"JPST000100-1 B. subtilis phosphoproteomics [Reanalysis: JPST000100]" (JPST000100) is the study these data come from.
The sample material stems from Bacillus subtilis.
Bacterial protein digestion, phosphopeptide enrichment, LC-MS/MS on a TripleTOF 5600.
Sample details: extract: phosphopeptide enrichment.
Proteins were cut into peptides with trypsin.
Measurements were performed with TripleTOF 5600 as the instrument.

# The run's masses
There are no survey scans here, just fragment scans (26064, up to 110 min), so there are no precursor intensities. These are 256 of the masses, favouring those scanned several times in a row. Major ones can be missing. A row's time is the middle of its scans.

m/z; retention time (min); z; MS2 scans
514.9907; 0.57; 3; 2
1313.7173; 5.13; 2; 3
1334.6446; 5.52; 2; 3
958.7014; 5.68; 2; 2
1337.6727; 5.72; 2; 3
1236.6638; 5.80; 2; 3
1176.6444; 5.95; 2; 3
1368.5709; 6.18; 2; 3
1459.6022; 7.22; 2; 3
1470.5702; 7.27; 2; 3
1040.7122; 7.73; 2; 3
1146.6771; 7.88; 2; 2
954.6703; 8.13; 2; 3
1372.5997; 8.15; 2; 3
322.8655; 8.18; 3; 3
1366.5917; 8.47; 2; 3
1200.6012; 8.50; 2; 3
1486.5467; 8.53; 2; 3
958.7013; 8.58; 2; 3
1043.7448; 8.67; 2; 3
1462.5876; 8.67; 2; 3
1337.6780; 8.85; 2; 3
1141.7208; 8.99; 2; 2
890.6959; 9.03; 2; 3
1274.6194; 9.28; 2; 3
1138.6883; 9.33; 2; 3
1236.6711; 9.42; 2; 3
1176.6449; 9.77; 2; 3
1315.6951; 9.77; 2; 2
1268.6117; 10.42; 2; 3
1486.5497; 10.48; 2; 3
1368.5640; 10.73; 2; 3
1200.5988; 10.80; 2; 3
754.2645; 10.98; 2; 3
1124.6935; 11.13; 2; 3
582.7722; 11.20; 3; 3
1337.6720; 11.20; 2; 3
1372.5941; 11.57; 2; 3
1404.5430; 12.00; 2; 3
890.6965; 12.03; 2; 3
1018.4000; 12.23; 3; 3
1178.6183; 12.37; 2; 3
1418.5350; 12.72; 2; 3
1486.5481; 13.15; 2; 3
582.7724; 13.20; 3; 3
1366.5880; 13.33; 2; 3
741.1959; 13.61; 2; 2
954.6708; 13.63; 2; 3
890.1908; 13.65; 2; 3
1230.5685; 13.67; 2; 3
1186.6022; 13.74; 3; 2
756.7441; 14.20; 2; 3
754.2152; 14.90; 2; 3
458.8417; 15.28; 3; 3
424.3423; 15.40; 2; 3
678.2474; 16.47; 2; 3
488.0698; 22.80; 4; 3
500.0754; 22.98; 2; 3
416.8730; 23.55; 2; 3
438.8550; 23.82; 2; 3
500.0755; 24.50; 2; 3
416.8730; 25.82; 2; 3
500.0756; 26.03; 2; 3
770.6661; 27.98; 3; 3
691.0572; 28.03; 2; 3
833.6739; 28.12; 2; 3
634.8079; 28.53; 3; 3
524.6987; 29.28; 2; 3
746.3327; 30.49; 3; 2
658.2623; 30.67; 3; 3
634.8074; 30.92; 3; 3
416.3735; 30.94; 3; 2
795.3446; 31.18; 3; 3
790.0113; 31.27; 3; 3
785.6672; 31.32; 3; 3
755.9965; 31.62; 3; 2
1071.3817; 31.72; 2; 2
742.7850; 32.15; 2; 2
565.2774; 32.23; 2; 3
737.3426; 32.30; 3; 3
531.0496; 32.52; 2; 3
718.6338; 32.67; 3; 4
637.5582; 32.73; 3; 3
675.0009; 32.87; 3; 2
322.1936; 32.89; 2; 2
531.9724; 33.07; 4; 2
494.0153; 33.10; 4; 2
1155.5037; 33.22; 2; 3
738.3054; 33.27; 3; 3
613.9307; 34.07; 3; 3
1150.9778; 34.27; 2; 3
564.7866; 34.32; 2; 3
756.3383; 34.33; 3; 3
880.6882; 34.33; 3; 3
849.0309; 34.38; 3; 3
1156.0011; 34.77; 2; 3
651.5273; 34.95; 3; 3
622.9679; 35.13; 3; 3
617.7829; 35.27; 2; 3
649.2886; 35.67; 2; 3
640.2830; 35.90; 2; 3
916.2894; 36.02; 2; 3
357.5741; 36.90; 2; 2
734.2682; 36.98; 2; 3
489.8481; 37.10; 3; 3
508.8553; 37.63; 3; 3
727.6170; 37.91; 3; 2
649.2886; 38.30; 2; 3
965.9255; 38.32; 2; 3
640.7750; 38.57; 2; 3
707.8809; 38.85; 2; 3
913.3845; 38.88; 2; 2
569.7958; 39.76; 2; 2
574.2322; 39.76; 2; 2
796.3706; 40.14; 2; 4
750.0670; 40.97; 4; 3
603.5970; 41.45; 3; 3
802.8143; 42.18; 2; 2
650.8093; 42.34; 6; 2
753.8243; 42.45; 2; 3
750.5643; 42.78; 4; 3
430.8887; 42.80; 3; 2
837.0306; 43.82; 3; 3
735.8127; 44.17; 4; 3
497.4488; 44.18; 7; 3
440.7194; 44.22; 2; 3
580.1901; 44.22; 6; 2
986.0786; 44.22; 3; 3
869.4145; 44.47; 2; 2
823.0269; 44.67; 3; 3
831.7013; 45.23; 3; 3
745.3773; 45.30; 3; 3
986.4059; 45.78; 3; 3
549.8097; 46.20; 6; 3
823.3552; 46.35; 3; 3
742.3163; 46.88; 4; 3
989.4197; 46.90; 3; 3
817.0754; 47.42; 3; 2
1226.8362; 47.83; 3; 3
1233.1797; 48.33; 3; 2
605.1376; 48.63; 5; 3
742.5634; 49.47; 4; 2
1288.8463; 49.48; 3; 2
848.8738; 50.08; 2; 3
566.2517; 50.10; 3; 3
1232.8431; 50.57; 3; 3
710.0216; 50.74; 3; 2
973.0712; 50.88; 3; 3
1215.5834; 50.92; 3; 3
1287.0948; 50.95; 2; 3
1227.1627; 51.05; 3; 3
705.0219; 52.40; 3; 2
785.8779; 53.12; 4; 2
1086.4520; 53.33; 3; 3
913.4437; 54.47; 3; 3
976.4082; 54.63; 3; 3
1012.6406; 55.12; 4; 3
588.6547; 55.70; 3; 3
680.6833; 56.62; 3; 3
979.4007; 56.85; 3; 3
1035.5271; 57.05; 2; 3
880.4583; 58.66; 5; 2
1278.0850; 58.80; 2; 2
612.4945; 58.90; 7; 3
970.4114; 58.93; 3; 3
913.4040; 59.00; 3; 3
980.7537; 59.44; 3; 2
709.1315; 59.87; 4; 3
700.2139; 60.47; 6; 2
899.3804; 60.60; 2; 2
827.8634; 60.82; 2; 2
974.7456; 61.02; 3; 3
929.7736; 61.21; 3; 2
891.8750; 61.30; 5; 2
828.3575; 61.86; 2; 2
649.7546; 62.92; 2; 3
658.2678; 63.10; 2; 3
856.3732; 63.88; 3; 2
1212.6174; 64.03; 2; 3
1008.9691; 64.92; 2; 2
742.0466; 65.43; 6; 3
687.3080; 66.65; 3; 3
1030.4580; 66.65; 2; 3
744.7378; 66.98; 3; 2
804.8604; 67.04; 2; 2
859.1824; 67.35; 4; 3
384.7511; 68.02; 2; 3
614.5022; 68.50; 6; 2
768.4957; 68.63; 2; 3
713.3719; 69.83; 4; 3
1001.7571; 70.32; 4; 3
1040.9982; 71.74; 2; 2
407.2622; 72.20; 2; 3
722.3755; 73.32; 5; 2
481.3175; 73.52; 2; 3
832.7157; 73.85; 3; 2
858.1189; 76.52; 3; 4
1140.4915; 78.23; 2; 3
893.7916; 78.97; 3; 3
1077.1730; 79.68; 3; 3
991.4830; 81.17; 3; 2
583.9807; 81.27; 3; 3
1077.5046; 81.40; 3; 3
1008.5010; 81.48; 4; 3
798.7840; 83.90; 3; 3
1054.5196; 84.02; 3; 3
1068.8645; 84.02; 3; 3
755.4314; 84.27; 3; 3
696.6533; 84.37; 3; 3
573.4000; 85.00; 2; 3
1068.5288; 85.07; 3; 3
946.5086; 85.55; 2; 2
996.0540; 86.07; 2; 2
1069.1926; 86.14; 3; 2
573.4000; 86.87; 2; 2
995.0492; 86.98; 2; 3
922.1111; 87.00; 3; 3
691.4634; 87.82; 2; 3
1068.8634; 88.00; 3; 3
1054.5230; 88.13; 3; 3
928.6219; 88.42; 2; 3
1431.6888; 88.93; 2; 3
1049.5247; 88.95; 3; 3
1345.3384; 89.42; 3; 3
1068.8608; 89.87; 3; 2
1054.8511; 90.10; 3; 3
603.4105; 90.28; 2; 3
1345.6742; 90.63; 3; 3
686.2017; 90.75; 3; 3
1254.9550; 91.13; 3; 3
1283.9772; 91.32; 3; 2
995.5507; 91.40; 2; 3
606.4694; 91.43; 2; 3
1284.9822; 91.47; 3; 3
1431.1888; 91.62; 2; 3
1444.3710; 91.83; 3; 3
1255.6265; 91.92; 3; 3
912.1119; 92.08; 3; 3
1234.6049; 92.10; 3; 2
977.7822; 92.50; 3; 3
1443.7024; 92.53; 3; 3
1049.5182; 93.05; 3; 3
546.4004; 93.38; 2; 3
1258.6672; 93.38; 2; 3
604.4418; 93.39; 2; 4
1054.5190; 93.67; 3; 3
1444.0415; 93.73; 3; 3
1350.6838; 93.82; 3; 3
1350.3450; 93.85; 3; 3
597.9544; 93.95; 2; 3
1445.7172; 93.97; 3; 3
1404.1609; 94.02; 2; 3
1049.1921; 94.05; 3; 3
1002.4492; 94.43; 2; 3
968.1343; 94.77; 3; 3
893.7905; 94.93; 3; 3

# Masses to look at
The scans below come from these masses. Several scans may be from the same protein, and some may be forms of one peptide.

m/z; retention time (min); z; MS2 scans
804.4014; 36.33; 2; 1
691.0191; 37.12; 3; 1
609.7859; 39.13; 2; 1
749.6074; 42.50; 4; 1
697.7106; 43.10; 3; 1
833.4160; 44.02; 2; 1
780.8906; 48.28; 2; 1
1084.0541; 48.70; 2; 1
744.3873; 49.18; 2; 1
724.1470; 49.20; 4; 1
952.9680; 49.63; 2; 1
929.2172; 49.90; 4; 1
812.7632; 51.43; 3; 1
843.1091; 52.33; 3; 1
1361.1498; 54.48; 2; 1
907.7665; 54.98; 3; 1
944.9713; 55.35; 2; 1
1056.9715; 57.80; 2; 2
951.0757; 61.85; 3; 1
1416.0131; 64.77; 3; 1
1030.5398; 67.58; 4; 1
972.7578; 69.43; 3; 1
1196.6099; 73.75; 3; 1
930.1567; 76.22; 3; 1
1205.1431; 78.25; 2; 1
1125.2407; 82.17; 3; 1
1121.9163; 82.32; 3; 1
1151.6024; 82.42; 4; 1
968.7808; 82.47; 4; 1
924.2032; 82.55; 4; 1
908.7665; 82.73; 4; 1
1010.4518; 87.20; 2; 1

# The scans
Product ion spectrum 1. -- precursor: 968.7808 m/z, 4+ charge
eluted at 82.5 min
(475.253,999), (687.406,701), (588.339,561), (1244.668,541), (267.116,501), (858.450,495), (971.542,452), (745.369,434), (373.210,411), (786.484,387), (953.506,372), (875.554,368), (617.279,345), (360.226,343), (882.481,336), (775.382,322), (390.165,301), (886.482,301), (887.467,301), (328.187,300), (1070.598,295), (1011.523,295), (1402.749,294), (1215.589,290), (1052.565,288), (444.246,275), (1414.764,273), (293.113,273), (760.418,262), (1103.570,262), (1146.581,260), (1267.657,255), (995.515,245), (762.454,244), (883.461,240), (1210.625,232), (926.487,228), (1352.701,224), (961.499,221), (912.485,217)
Sequence: HVNKVALIGAGFVGSSYAFALINQGITDELVVIDVNK
Estimated confidence: fairly high
Identified fragments: y3 (360.226), y4 (475.253), y5 (588.339), y6 (687.406), y7 (786.484), y11 (1244.668), y13 (1414.764), b7 (762.454), b8 (875.554), b18^2+ (886.482), b20^2+ (995.515), b16-18^2+ (760.418), VID internal (328.187)

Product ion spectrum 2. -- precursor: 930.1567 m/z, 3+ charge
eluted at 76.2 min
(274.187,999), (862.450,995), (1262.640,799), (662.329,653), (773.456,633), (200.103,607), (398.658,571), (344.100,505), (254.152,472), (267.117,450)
Sequence: GAAVTSAYSASKFAVLGLTESLMQEVR selected as M+2
Estimated confidence: low
Identified fragments: y2 (274.187), y5 (662.329), y7 (862.450), y11 (1262.640), b3 (200.103)

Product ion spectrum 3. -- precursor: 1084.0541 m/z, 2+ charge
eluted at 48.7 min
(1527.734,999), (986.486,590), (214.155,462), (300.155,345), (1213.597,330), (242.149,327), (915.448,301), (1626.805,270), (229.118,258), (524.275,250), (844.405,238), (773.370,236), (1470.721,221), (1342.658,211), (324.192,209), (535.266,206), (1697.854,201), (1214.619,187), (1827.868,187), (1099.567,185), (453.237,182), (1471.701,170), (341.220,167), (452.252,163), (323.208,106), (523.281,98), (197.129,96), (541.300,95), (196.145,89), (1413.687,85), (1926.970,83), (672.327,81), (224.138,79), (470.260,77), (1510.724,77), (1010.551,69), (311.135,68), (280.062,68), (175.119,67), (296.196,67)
Sequence: QIVEAVGGAENIAAATHC[+57.0215]VTR
Estimated confidence: high
Identified fragments: y1 (175.119), y4 (535.266), y5 (672.327), y6 (773.370), y7 (844.405), y8 (915.448), y9 (986.486), y10 (1099.567), y11 (1213.597), y12 (1342.658), y13 (1413.687), y14 (1470.721), y15 (1527.734), y16 (1626.805), y17 (1697.854), b2 (242.149), b3 (341.220), b4 (470.260), b5 (541.300), y15-17 (1510.724), b2-18 (224.138), b3-18 (323.208), b3-17 (324.192), b4-18 (452.252), b4-17 (453.237), b5-18 (523.281), b5-17 (524.275), a2 (214.155), VE internal (229.118), VEA internal (300.155)

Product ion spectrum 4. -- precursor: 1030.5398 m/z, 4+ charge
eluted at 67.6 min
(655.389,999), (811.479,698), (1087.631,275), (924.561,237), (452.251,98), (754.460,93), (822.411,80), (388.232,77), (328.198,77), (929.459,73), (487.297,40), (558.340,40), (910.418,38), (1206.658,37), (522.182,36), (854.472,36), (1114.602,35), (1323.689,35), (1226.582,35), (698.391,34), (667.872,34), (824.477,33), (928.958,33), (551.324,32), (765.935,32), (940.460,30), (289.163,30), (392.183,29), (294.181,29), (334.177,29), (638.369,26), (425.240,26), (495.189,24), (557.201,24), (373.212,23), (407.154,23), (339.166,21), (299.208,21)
Sequence: ITKAILHNENSILTVSTYLDGQYGADDVYIGVPAVVNR
Estimated confidence: fairly high
Identified fragments: y2 (289.163), y3 (388.232), y4 (487.297), y5 (558.340), y6 (655.389), y6^2+ (328.198), y7 (754.460), y8 (811.479), y9 (924.561), y10 (1087.631), b12^2+ (667.872), b15^2+ (824.477), b22^2+ (1206.658), y6-17 (638.369), b14-18^2+ (765.935), YIG internal (334.177), YLD internal (392.183), YGAD internal (407.154)

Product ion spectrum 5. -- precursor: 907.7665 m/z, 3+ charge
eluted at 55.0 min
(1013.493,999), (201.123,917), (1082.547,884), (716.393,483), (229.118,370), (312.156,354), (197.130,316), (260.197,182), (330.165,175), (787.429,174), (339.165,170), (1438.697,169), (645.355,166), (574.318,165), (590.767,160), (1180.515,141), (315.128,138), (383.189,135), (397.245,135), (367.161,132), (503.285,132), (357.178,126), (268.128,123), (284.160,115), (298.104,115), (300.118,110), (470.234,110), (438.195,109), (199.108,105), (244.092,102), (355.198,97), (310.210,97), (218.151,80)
Sequence: DITASPVLSETAPTSAPS[+79.9663]EAAAANEIK
Estimated confidence: fairly high
Identified fragments: y2 (260.197), y4 (503.285), y5 (574.318), y6 (645.355), y7 (716.393), y8 (787.429), y11 (1180.515), y11^2+ (590.767), b2 (229.118), b3 (330.165), y11-98 (1082.547), b3-18 (312.156), b4-18 (383.189), a2 (201.123), PV internal (197.130), PT internal (199.108), NE internal (244.092), SPV internal (284.160), PVL internal (310.210), ANE internal (315.128), NEI-18 internal (339.165), ASPV internal (355.198), NEI internal (357.178), SPVL internal (397.245)

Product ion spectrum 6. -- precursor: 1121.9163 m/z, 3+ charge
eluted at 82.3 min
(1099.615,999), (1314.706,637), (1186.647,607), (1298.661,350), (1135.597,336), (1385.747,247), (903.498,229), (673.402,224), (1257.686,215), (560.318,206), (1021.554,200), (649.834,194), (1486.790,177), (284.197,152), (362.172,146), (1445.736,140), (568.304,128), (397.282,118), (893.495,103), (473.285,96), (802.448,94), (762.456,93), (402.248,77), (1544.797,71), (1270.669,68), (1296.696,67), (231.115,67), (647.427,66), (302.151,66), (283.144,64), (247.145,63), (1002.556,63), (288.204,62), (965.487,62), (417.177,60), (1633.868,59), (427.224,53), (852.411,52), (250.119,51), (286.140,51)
Sequence: AVLLIHDMQNYFVDAFTAGASPVTELSANIR
Estimated confidence: fairly high
Identified fragments: y2 (288.204), y3 (402.248), y4 (473.285), y5 (560.318), y6 (673.402), y7 (802.448), y8 (903.498), y9 (1002.556), y10 (1099.615), y11 (1186.647), y12 (1257.686), y13 (1314.706), y14 (1385.747), y15 (1486.790), y16 (1633.868), b3 (284.197), b4 (397.282), b6 (647.427), b7 (762.456), b8 (893.495), b9 (1021.554), b10 (1135.597), b10^2+ (568.304), b11 (1298.661), b11^2+ (649.834), b12 (1445.736), b13 (1544.797), y13-18 (1296.696), a11 (1270.669), FV internal (247.145), VDA internal (286.140), FVD internal (362.172)

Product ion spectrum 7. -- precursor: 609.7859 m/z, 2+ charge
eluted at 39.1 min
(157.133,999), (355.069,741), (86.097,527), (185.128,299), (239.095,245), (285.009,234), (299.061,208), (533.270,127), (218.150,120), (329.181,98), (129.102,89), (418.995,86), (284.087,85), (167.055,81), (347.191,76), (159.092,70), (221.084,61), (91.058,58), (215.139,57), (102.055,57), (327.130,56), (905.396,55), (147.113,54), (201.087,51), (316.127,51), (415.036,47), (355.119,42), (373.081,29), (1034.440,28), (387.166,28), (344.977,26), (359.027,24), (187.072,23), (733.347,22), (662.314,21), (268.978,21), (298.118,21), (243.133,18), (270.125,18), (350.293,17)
Sequence: ALEGDAEWEAK
Estimated confidence: high
Identified fragments: y1 (147.113), y2 (218.150), y3 (347.191), y4 (533.270), y5 (662.314), y6 (733.347), y8 (905.396), y9 (1034.440), b2 (185.128), y1-18 (129.102), y3-18 (329.181), a2 (157.133), EG internal (187.072), AE internal (201.087), LE-28 internal (215.139), LE internal (243.133), EW-18 internal (298.118), EW internal (316.127), AEW internal (387.166), immonium L/I (86.097), immonium E (102.055), immonium W (159.092)

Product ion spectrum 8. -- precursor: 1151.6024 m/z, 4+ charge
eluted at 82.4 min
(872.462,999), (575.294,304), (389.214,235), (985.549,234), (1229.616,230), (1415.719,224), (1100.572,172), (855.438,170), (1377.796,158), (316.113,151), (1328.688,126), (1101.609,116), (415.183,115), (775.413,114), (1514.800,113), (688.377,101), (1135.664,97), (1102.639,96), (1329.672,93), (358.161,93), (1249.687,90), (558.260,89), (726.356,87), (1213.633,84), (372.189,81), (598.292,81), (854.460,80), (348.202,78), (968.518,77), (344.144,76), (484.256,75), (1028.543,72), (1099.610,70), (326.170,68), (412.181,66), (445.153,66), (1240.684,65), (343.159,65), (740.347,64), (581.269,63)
Sequence: VEADELTYPLHIIIRYEIEKAIFSNEVSVEDLPSLWNQK selected as M+2
Estimated confidence: medium
Close rivals: VEADELTYPLHIIIRYEIEKAIFSN[+0.9840]EVSVEDLPSLWNQK selected as M+1 (very low)
Identified fragments for the first candidate: y3 (389.214), y4 (575.294), y5 (688.377), y6 (775.413), y7 (872.462), y8 (985.549), y9 (1100.572), y10 (1229.616), y11 (1328.688), y12 (1415.719), y13 (1514.800), b4 (415.183), b17^2+ (1028.543), y3-17 (372.189), y4-17 (558.260), y7-18 (854.460), y7-17 (855.438), y8-17 (968.518), y23-17^2+ (1329.672), b7-18 (740.347), EAD internal (316.113), DLP internal (326.170), NEV internal (343.159), VED internal (344.144), PLH internal (348.202), DEL internal (358.161), PSLW internal (484.256), PSLWNQ internal (726.356)

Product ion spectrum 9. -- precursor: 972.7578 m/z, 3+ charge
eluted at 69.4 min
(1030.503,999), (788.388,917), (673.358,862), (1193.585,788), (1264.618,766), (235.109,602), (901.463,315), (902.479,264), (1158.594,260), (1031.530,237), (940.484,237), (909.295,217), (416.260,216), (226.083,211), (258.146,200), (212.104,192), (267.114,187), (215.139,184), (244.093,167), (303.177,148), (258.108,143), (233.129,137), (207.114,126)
Sequence: unassigned

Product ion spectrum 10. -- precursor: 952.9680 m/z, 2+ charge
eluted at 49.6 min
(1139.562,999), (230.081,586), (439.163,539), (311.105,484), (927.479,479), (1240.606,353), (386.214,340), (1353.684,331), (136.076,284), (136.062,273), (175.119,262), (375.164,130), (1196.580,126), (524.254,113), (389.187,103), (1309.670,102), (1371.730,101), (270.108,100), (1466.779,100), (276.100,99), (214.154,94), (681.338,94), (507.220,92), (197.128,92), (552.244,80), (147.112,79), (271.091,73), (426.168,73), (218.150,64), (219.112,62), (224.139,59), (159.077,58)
Sequence: YM[+15.9949]QILTPDFVSAHPNR
Estimated confidence: high
Identified fragments: y1 (175.119), y3 (386.214), y6 (681.338), y8 (927.479), y10 (1139.562), y11 (1240.606), y12 (1353.684), y13 (1466.779), b2 (311.105), b3 (439.163), b4 (552.244), b3-64 (375.164), a4 (524.254), SA internal (159.077), M[+15.9949]Q internal (276.100), M[+15.9949]QI internal (389.187), immonium Y (136.076)

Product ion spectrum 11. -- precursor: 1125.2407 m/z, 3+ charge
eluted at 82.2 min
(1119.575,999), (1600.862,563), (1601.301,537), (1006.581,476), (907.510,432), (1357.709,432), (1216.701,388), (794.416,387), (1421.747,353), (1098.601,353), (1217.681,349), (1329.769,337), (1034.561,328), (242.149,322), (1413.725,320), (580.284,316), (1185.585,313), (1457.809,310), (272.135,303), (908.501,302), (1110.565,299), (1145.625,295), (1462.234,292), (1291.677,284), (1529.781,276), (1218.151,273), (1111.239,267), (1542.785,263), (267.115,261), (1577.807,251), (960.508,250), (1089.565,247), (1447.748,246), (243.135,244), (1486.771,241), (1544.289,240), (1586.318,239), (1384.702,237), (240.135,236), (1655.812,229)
Sequence: WSNQGAMFTRQFSNMLQLARVITLGAYNR
Estimated confidence: low
Identified fragments: y5 (580.284), y7 (794.416), y8 (907.510), y9 (1006.581), y2-17 (272.135), y10-17 (1145.625), y11-17 (1216.701), y12-17 (1329.769), y13-17 (1457.809), y16-17^2+ (908.501), y19-17^2+ (1089.565), y21-18^2+ (1217.681), y21-17^2+ (1218.151), y22-17^2+ (1291.677), parent-17^3+ (1119.575), LQ internal (242.149)

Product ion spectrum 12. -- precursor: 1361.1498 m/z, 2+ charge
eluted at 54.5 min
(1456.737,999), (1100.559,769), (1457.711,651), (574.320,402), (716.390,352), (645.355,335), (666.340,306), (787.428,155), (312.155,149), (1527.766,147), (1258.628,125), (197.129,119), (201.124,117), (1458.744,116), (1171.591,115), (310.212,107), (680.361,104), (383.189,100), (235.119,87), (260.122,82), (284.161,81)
The same neutral mass as scan 5, at another charge. A modification may sit on another residue here, which would move the fragments between the two sites. Recurring here: that scan's y5, y6, y7 and y8.
Sequence: DITAS[+79.9663]PVLSETAPTSAPSEAAAANEIK
Estimated confidence: medium
Close rivals: DIT[+79.9663]ASPVLSETAPTSAPSEAAAANEIK (very low); DITASPVLS[+79.9663]ETAPTSAPSEAAAANEIK (very low)
Identified fragments for the first candidate: y5 (574.320), y6 (645.355), y7 (716.390), y8 (787.428), y11 (1100.559), y12 (1171.591), y13 (1258.628), y15 (1456.737), y16 (1527.766), b3-18 (312.155), b4-18 (383.189), b7-98 (666.340), a2 (201.124), PV internal (197.129), TSA internal (260.122), PVL internal (310.212)

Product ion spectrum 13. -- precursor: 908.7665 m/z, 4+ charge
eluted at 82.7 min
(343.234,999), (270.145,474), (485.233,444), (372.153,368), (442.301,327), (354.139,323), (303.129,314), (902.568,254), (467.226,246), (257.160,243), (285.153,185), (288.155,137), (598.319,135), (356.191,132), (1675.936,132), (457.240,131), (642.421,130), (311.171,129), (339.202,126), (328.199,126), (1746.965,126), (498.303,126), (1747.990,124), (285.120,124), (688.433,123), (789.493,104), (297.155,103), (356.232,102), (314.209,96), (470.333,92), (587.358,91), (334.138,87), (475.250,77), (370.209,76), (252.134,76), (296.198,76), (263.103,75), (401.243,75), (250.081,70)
Sequence: SQSSIIVVGGGLAGLMATIKAAESGMAVKLFSIVPVK selected as M+2
Estimated confidence: low
Identified fragments: y3 (343.234), y4 (442.301), y6 (642.421), y7 (789.493), y8 (902.568), y16 (1675.936), y17 (1746.965), b3 (303.129), b3-18 (285.120), b4-18 (372.153), b5-18 (485.233), b6-18 (598.319), SSI-18 internal (270.145), GGGL internal (285.153), SSI internal (288.155), VPV internal (296.198), SII internal (314.209)

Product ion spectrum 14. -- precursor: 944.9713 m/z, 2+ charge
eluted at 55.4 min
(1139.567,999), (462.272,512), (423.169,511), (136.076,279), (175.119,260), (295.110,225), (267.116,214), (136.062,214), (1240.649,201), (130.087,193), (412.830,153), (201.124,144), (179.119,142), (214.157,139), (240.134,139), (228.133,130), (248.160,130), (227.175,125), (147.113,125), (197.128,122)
Relative to scan 10, this peptide measures about 15.99 Da lighter. Shared peaks include that scan's y1 and y10. Shifted by that mass: that scan's b2 to 295.110, b3 to 423.169.
Sequence: YMQILTPDFVSAHPNR
Estimated confidence: fairly high
Identified fragments: y1 (175.119), y10 (1139.567), b2 (295.110), b3 (423.169), a2 (267.116), IL internal (227.175), immonium Y (136.076)

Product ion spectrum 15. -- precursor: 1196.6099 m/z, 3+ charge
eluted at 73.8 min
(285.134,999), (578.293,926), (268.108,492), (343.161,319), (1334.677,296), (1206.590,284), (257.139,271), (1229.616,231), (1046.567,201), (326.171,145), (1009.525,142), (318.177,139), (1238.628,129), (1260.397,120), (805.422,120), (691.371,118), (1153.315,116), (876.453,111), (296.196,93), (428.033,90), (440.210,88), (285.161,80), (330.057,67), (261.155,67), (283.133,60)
Sequence: FHPEVNEEEVKALSIWMTLKC[+57.0215]GIANLPYGGGK
Estimated confidence: fairly high
Identified fragments: y3 (261.155), y4 (318.177), y6 (578.293), y7 (691.371), y8 (805.422), y9 (876.453), y11 (1046.567), y12 (1206.590), y13 (1334.677), b2 (285.134), a2 (257.139), PEV internal (326.171), EVN internal (343.161), PEVN internal (440.210)

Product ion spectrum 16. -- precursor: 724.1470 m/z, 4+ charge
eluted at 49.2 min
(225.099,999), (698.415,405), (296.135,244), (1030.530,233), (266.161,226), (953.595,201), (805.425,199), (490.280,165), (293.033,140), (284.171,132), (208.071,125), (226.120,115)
Sequence: SHANIGTIGHVDHGKTTLTAAITTVLHK
Estimated confidence: low
Identified fragments: y2 (284.171), y6 (698.415), b2 (225.099), b3 (296.135), y2-18 (266.161)

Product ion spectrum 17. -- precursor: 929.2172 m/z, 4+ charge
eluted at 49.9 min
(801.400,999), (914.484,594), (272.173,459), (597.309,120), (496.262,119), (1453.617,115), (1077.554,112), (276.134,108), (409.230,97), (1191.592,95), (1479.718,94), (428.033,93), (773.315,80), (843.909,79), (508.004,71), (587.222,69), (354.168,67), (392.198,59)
Sequence: QLESM[+15.9949]QGPSVTVNHQKVIQLSSNNYLGFTSHPR selected as M+1
Estimated confidence: low
Close rivals: QLESM[+15.9949]QGPSVTVN[+0.9840]HQKVIQLSSNNYLGFTSHPR (very low); QLESM[+15.9949]QGPSVTVNHQKVIQLSSN[+0.9840]NYLGFTSHPR (very low); Q[+0.9840]LESM[+15.9949]QGPSVTVNHQKVIQLSSNNYLGFTSHPR (very low)
Identified fragments for the first candidate: y2 (272.173), y3 (409.230), y4 (496.262), y5 (597.309), y7 (801.400), y8 (914.484), y9 (1077.554), y10 (1191.592), y13 (1479.718), y3-17 (392.198), b3-17 (354.168), b7-17 (773.315)

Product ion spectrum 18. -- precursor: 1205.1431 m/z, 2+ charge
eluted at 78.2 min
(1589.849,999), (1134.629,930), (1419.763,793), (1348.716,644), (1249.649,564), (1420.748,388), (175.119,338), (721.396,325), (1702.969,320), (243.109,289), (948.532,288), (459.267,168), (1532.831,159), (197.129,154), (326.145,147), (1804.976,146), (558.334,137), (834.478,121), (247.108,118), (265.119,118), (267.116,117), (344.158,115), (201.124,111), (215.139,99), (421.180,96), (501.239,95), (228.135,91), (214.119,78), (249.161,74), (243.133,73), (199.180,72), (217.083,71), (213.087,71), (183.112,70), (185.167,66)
Sequence: YTVNQTIGLAVDSVNIYVQGVR
Estimated confidence: high
Identified fragments: y1 (175.119), y4 (459.267), y5 (558.334), y6 (721.396), y7 (834.478), y8 (948.532), y10 (1134.629), y11 (1249.649), y12 (1348.716), y13 (1419.763), y14 (1532.831), y15 (1589.849), y16 (1702.969), b2 (265.119), b2-18 (247.108), TV-18 internal (183.112), TI-18 internal (197.129), TV internal (201.124), VN internal (214.119), TI internal (215.139), NI internal (228.135), NQ internal (243.109), NQT-18 internal (326.145), NQT internal (344.158)

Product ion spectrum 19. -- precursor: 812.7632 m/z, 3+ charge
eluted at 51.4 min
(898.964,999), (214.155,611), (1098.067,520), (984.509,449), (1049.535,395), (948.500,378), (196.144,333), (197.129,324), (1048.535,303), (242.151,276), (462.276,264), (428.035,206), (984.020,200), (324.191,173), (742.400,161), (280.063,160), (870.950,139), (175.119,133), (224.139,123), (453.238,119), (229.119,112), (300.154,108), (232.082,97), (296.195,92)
Sequence: QIVEAVGGAENIAAATHC[+57.0215]VTRLR
Estimated confidence: fairly high
Identified fragments: y1 (175.119), y17^2+ (898.964), y18^2+ (948.500), y19^2+ (984.020), y20^2+ (1048.535), y21^2+ (1098.067), b2 (242.151), b2-18 (224.139), b3-17 (324.191), b4-17 (453.238), a2 (214.155), VE internal (229.119), VEA internal (300.154)

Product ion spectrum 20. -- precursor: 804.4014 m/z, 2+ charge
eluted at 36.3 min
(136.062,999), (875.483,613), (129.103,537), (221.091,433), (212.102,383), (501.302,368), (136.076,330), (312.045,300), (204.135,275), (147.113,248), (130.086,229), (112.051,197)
Sequence: YGSDPNVSTVSPTVGK
Estimated confidence: fairly high
Identified fragments: y1 (147.113), y2 (204.135), y5 (501.302), y9 (875.483), b2 (221.091), y1-18 (129.103), y1-17 (130.086), PN internal (212.102), immonium Y (136.076)

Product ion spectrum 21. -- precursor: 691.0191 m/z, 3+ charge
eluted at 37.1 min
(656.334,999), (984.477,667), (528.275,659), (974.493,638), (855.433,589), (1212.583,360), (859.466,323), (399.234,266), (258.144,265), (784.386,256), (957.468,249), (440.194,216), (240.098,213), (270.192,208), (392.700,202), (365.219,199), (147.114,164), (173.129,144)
Sequence: RIEEQQAELDEIRGEQK
Estimated confidence: high
Identified fragments: y1 (147.114), y7 (859.466), y8 (974.493), b2 (270.192), b3 (399.234), b4 (528.275), b5 (656.334), b6 (784.386), b6^2+ (392.700), b7 (855.433), b8 (984.477), b10 (1212.583), y2-17 (258.144), y8-17 (957.468)

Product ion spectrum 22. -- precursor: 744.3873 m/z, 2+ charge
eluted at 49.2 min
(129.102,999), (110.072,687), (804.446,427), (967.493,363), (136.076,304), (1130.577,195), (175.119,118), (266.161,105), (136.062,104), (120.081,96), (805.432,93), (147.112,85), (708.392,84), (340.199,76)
Sequence: KGATYYGVAMSLAR
Estimated confidence: fairly high
Identified fragments: y1 (175.119), y8 (804.446), y9 (967.493), y10 (1130.577), b4-18 (340.199), immonium Y (136.076)

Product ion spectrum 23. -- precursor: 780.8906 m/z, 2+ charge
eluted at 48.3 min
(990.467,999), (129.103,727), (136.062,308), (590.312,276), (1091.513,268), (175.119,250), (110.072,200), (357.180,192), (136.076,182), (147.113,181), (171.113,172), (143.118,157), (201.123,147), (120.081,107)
Sequence: ADLGLTPTSDGNMIR
Estimated confidence: fairly high
Identified fragments: y1 (175.119), y5 (590.312), y9 (990.467), y10 (1091.513), b4 (357.180), LG-28 internal (143.118), LG internal (171.113)

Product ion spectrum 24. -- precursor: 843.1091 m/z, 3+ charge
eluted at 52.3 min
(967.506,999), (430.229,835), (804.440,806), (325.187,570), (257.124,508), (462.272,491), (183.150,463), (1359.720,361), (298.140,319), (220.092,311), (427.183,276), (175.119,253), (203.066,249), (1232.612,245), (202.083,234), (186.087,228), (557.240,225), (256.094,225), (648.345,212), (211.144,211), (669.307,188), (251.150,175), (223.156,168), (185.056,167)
Against scan 22, the neutral mass is about 1039.55 Da heavier. Recurring here: that scan's y1, y8 and y9.
Sequence: NAAYHIIEKKGATYYGVAMSLAR
Estimated confidence: fairly high
Identified fragments: y1 (175.119), y6 (648.345), y8 (804.440), y9 (967.506), b2 (186.087), b3 (257.124), b5 (557.240)

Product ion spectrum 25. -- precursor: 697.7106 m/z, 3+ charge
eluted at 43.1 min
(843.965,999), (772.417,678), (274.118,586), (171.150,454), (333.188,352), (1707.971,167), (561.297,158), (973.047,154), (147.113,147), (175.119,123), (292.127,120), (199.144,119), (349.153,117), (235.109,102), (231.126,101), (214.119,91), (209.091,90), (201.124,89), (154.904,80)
Sequence: FSGLPKERVIGSGTTLDSAR
Estimated confidence: fairly high
Identified fragments: y1 (175.119), y3 (333.188), y5 (561.297), y16^2+ (843.965), b2 (235.109), b3 (292.127), b3-18 (274.118)

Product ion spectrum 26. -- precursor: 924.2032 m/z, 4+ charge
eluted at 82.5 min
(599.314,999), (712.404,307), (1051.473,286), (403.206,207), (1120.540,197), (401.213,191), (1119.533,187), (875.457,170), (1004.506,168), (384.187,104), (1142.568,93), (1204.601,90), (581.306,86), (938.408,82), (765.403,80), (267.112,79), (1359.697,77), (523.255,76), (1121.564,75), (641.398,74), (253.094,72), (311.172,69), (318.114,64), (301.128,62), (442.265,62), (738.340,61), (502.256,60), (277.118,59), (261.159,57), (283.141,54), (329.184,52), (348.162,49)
Sequence: GSALKALEGDAEWEAKIFELMDAVDEYIPTPER
Estimated confidence: fairly high
Identified fragments: y3 (401.213), y4 (502.256), y5 (599.314), y6 (712.404), y7 (875.457), y8 (1004.506), y9 (1119.533), b4 (329.184), b7 (641.398), b12 (1142.568), y3-17 (384.187), y5-18 (581.306), b4-18 (311.172), IF internal (261.159), FE internal (277.118), MDA internal (318.114), KALE internal (442.265), y9 13C (1120.540)

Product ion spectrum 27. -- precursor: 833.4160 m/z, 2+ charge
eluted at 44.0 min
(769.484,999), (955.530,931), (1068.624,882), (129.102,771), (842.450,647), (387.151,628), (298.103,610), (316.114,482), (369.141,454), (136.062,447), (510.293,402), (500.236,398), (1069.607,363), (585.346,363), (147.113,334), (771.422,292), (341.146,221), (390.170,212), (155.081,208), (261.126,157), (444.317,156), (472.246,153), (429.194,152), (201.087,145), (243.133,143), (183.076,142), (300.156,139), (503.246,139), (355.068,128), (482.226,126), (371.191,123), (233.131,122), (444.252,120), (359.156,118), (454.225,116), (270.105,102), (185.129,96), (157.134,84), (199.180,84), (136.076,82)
Sequence: EADAIIIAADRS[+79.9663]VNK
Estimated confidence: high
Identified fragments: y1 (147.113), b2 (201.087), b3 (316.114), b4 (387.151), b5 (500.236), y1-18 (129.102), y5-98 (585.346), y8-98 (842.450), y9-98 (955.530), y10-98 (1068.624), b2-18 (183.076), b3-18 (298.103), b4-18 (369.141), b5-18 (482.226), a4 (359.156), AI-28 internal (157.134), AI internal (185.129), DAI internal (300.156), ADAI internal (371.191)

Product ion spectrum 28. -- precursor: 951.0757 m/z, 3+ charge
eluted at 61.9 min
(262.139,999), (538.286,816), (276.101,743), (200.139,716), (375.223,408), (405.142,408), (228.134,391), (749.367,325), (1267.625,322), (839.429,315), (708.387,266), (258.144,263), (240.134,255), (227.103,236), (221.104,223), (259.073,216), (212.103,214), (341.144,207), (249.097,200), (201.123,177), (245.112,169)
Sequence: M[+15.9949]QEASNGKDTMT[+79.9663]GHWEIMGLYIDK
Estimated confidence: very low
Close rivals: M[+15.9949]QEASNGKDT[+79.9663]MTGHWEIMGLYIDK (very low); M[+15.9949]QEAS[+79.9663]NGKDTMTGHWEIMGLYIDK (very low)
Identified fragments for the first candidate: y2 (262.139), y3 (375.223), y4 (538.286), y6 (708.387), y7 (839.429), y10 (1267.625), b2 (276.101), b3 (405.142), y2-17 (245.112), b2-64 (212.103), b2-17 (259.073), b3-64 (341.144)

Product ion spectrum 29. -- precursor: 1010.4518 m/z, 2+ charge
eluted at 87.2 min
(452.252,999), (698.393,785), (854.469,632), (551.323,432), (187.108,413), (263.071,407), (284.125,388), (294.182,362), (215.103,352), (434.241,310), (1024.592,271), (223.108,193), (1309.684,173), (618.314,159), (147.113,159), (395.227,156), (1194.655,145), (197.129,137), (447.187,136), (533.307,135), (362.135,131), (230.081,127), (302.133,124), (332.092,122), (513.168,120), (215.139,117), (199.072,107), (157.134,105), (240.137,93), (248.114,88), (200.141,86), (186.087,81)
Sequence: SVKDGDMDSAQQTFDTFK
Estimated confidence: low
Identified fragments: y1 (147.113), y2 (294.182), y3 (395.227), b2 (187.108)

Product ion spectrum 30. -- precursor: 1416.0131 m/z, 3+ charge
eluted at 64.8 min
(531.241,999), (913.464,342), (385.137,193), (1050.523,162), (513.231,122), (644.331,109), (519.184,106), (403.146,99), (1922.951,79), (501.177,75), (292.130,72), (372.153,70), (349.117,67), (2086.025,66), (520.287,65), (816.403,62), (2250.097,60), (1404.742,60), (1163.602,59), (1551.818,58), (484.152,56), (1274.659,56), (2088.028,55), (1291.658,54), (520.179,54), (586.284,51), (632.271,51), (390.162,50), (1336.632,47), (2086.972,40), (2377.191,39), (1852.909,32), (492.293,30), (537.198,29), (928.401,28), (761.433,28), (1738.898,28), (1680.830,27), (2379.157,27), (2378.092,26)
Sequence: STNSM[+15.9949]INTGSAASIVYQQGAYYANGEFIQIHPTAIPGDDK
Estimated confidence: fairly high
Identified fragments: y5 (531.241), y6 (644.331), y8 (816.403), y9 (913.464), y10 (1050.523), y11 (1163.602), y12 (1291.658), y13 (1404.742), y14 (1551.818), y15 (1680.830), y18 (1922.951), y19 (2086.025), y22 (2377.191), b4 (390.162), b5 (537.198), y5-18 (513.231), y12-17 (1274.659), b4-18 (372.153), b5-18 (519.184), b5-17 (520.179), b6-64 (586.284), b6-18 (632.271), b23-17 (2378.092), YQ internal (292.130), NSM[+15.9949] internal (349.117), PGDD internal (385.137), IQIH internal (492.293)

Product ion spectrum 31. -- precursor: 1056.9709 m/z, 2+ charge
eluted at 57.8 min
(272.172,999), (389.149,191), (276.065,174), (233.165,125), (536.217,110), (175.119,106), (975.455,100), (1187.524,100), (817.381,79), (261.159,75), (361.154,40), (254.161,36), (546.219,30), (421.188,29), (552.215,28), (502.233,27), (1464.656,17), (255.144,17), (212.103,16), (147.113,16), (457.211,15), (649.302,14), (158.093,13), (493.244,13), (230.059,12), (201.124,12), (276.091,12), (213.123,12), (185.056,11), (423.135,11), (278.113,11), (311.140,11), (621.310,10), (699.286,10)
Sequence: FIC[+57.0215]DIYNPDGTPFEGDPR
Estimated confidence: high
Identified fragments: y1 (175.119), y2 (272.172), y7 (817.381), y9 (975.455), y11 (1187.524), y13 (1464.656), b2 (261.159), b3 (421.188), b4 (536.217), b5 (649.302), y1-17 (158.093), y2-18 (254.161), y2-17 (255.144), a2 (233.165), a5 (621.310), NP internal (212.103), C[+57.0215]D internal (276.065), YN internal (278.113), IC[+57.0215]D internal (389.149), IC[+57.0215]DI internal (502.233), PFEGD internal (546.219), C[+57.0215]DIY internal (552.215)

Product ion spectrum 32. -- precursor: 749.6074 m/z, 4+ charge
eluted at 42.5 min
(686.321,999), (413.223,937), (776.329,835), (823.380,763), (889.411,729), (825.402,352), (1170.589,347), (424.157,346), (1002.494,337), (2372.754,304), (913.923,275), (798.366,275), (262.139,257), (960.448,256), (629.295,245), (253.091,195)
Sequence: M[+15.9949]REDDLLIITADHGNDPIHHGTDHTR
Estimated confidence: fairly high
Identified fragments: y3 (413.223), y5 (629.295), y6 (686.321), y7 (823.380), y8 (960.448), y10 (1170.589), b6 (776.329), b7 (889.411), b8 (1002.494), DHGN internal (424.157)

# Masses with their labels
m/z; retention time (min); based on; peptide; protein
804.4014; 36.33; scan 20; YGSDPNVSTVSPTVGK; secDF
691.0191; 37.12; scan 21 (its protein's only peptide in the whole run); RIEEQQAELDEIRGEQK; prfB (rests on one peptide)
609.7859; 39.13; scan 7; ALEGDAEWEAK; tuf
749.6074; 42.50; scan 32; M[+15.9949]REDDLLIITADHGNDPIHHGTDHTR; drm
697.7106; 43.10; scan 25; FSGLPKERVIGSGTTLDSAR; ldh
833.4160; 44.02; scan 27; EADAIIIAADRS[+79.9663]VNK; manP
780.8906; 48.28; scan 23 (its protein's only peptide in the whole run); ADLGLTPTSDGNMIR; frr (rests on one peptide)
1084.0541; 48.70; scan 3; QIVEAVGGAENIAAATHC[+57.0215]VTR; treP
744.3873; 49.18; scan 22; KGATYYGVAMSLAR; ldh
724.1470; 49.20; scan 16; SHANIGTIGHVDHGKTTLTAAITTVLHK (uncertain); tuf, if the peptide is right
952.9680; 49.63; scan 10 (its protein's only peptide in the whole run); YM[+15.9949]QILTPDFVSAHPNR; purU (rests on one peptide)
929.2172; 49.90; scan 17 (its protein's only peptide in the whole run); QLESM[+15.9949]QGPSVTVNHQKVIQLSSNNYLGFTSHPR selected as M+1 (only a guess); kbl, if the peptide is right (rests on one peptide)
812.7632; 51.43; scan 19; QIVEAVGGAENIAAATHC[+57.0215]VTRLR; treP
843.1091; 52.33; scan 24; NAAYHIIEKKGATYYGVAMSLAR; ldh
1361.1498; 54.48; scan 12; DITAS[+79.9663]PVLSETAPTSAPSEAAAANEIK (site uncertain); manP
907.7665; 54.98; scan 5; DITASPVLSETAPTSAPS[+79.9663]EAAAANEIK; manP
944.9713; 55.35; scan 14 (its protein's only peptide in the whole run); YMQILTPDFVSAHPNR; purU (rests on one peptide)
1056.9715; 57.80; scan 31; FIC[+57.0215]DIYNPDGTPFEGDPR; glnA
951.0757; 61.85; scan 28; M[+15.9949]QEASNGKDTMT[+79.9663]GHWEIMGLYIDK (site uncertain); drm
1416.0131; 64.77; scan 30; STNSM[+15.9949]INTGSAASIVYQQGAYYANGEFIQIHPTAIPGDDK; sdhA
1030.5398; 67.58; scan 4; ITKAILHNENSILTVSTYLDGQYGADDVYIGVPAVVNR; ldh
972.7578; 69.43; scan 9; not assigned; -
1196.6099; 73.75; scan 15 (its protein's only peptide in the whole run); FHPEVNEEEVKALSIWMTLKC[+57.0215]GIANLPYGGGK; rocG (rests on one peptide)
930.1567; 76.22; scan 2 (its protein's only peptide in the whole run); GAAVTSAYSASKFAVLGLTESLMQEVR selected as M+2 (uncertain); yoxD, if the peptide is right (rests on one peptide)
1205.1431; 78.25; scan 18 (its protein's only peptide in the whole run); YTVNQTIGLAVDSVNIYVQGVR; yloU (rests on one peptide)
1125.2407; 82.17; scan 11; WSNQGAMFTRQFSNMLQLARVITLGAYNR (uncertain); sdhA, if the peptide is right
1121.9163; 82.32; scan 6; AVLLIHDMQNYFVDAFTAGASPVTELSANIR; dhbB
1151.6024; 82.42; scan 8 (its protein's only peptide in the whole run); VEADELTYPLHIIIRYEIEKAIFSNEVSVEDLPSLWNQK selected as M+2 (uncertain); ypwA (rests on one peptide)
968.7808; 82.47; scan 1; HVNKVALIGAGFVGSSYAFALINQGITDELVVIDVNK; ldh
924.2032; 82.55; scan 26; GSALKALEGDAEWEAKIFELMDAVDEYIPTPER; tuf
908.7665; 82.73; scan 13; SQSSIIVVGGGLAGLMATIKAAESGMAVKLFSIVPVK selected as M+2 (uncertain); sdhA, if the peptide is right
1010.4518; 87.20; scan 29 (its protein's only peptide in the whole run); SVKDGDMDSAQQTFDTFK (uncertain); efeU, if the peptide is right (rests on one peptide)

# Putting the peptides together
- Scans 1, 4, 22, 24 and 25: 5 peptides of L-lactate dehydrogenase (ldh, P13714). These scans cover residues 4-40, 135-154 and 220-280 of its 320 residues.
- Scans 3 and 19: 2 peptides of PTS system trehalose-specific EIIBC component (treP, P39794). These scans cover residues 10-32 of its 470 residues.
- Scans 5, 12 and 27: 2 peptides of PTS system mannose-specific EIIBCA component (manP, O31645). These scans cover residues 55-69 and 460-486 of its 650 residues.
- Scans 7 and 26: 2 peptides of Elongation factor Tu (tuf, P33166). These scans cover residues 174-206 of its 396 residues. Scan 16 may belong here too.
- Scans 28 and 32: 2 peptides of Phosphopentomutase (drm, P46353). These scans cover residues 78-101 and 318-343 of its 394 residues.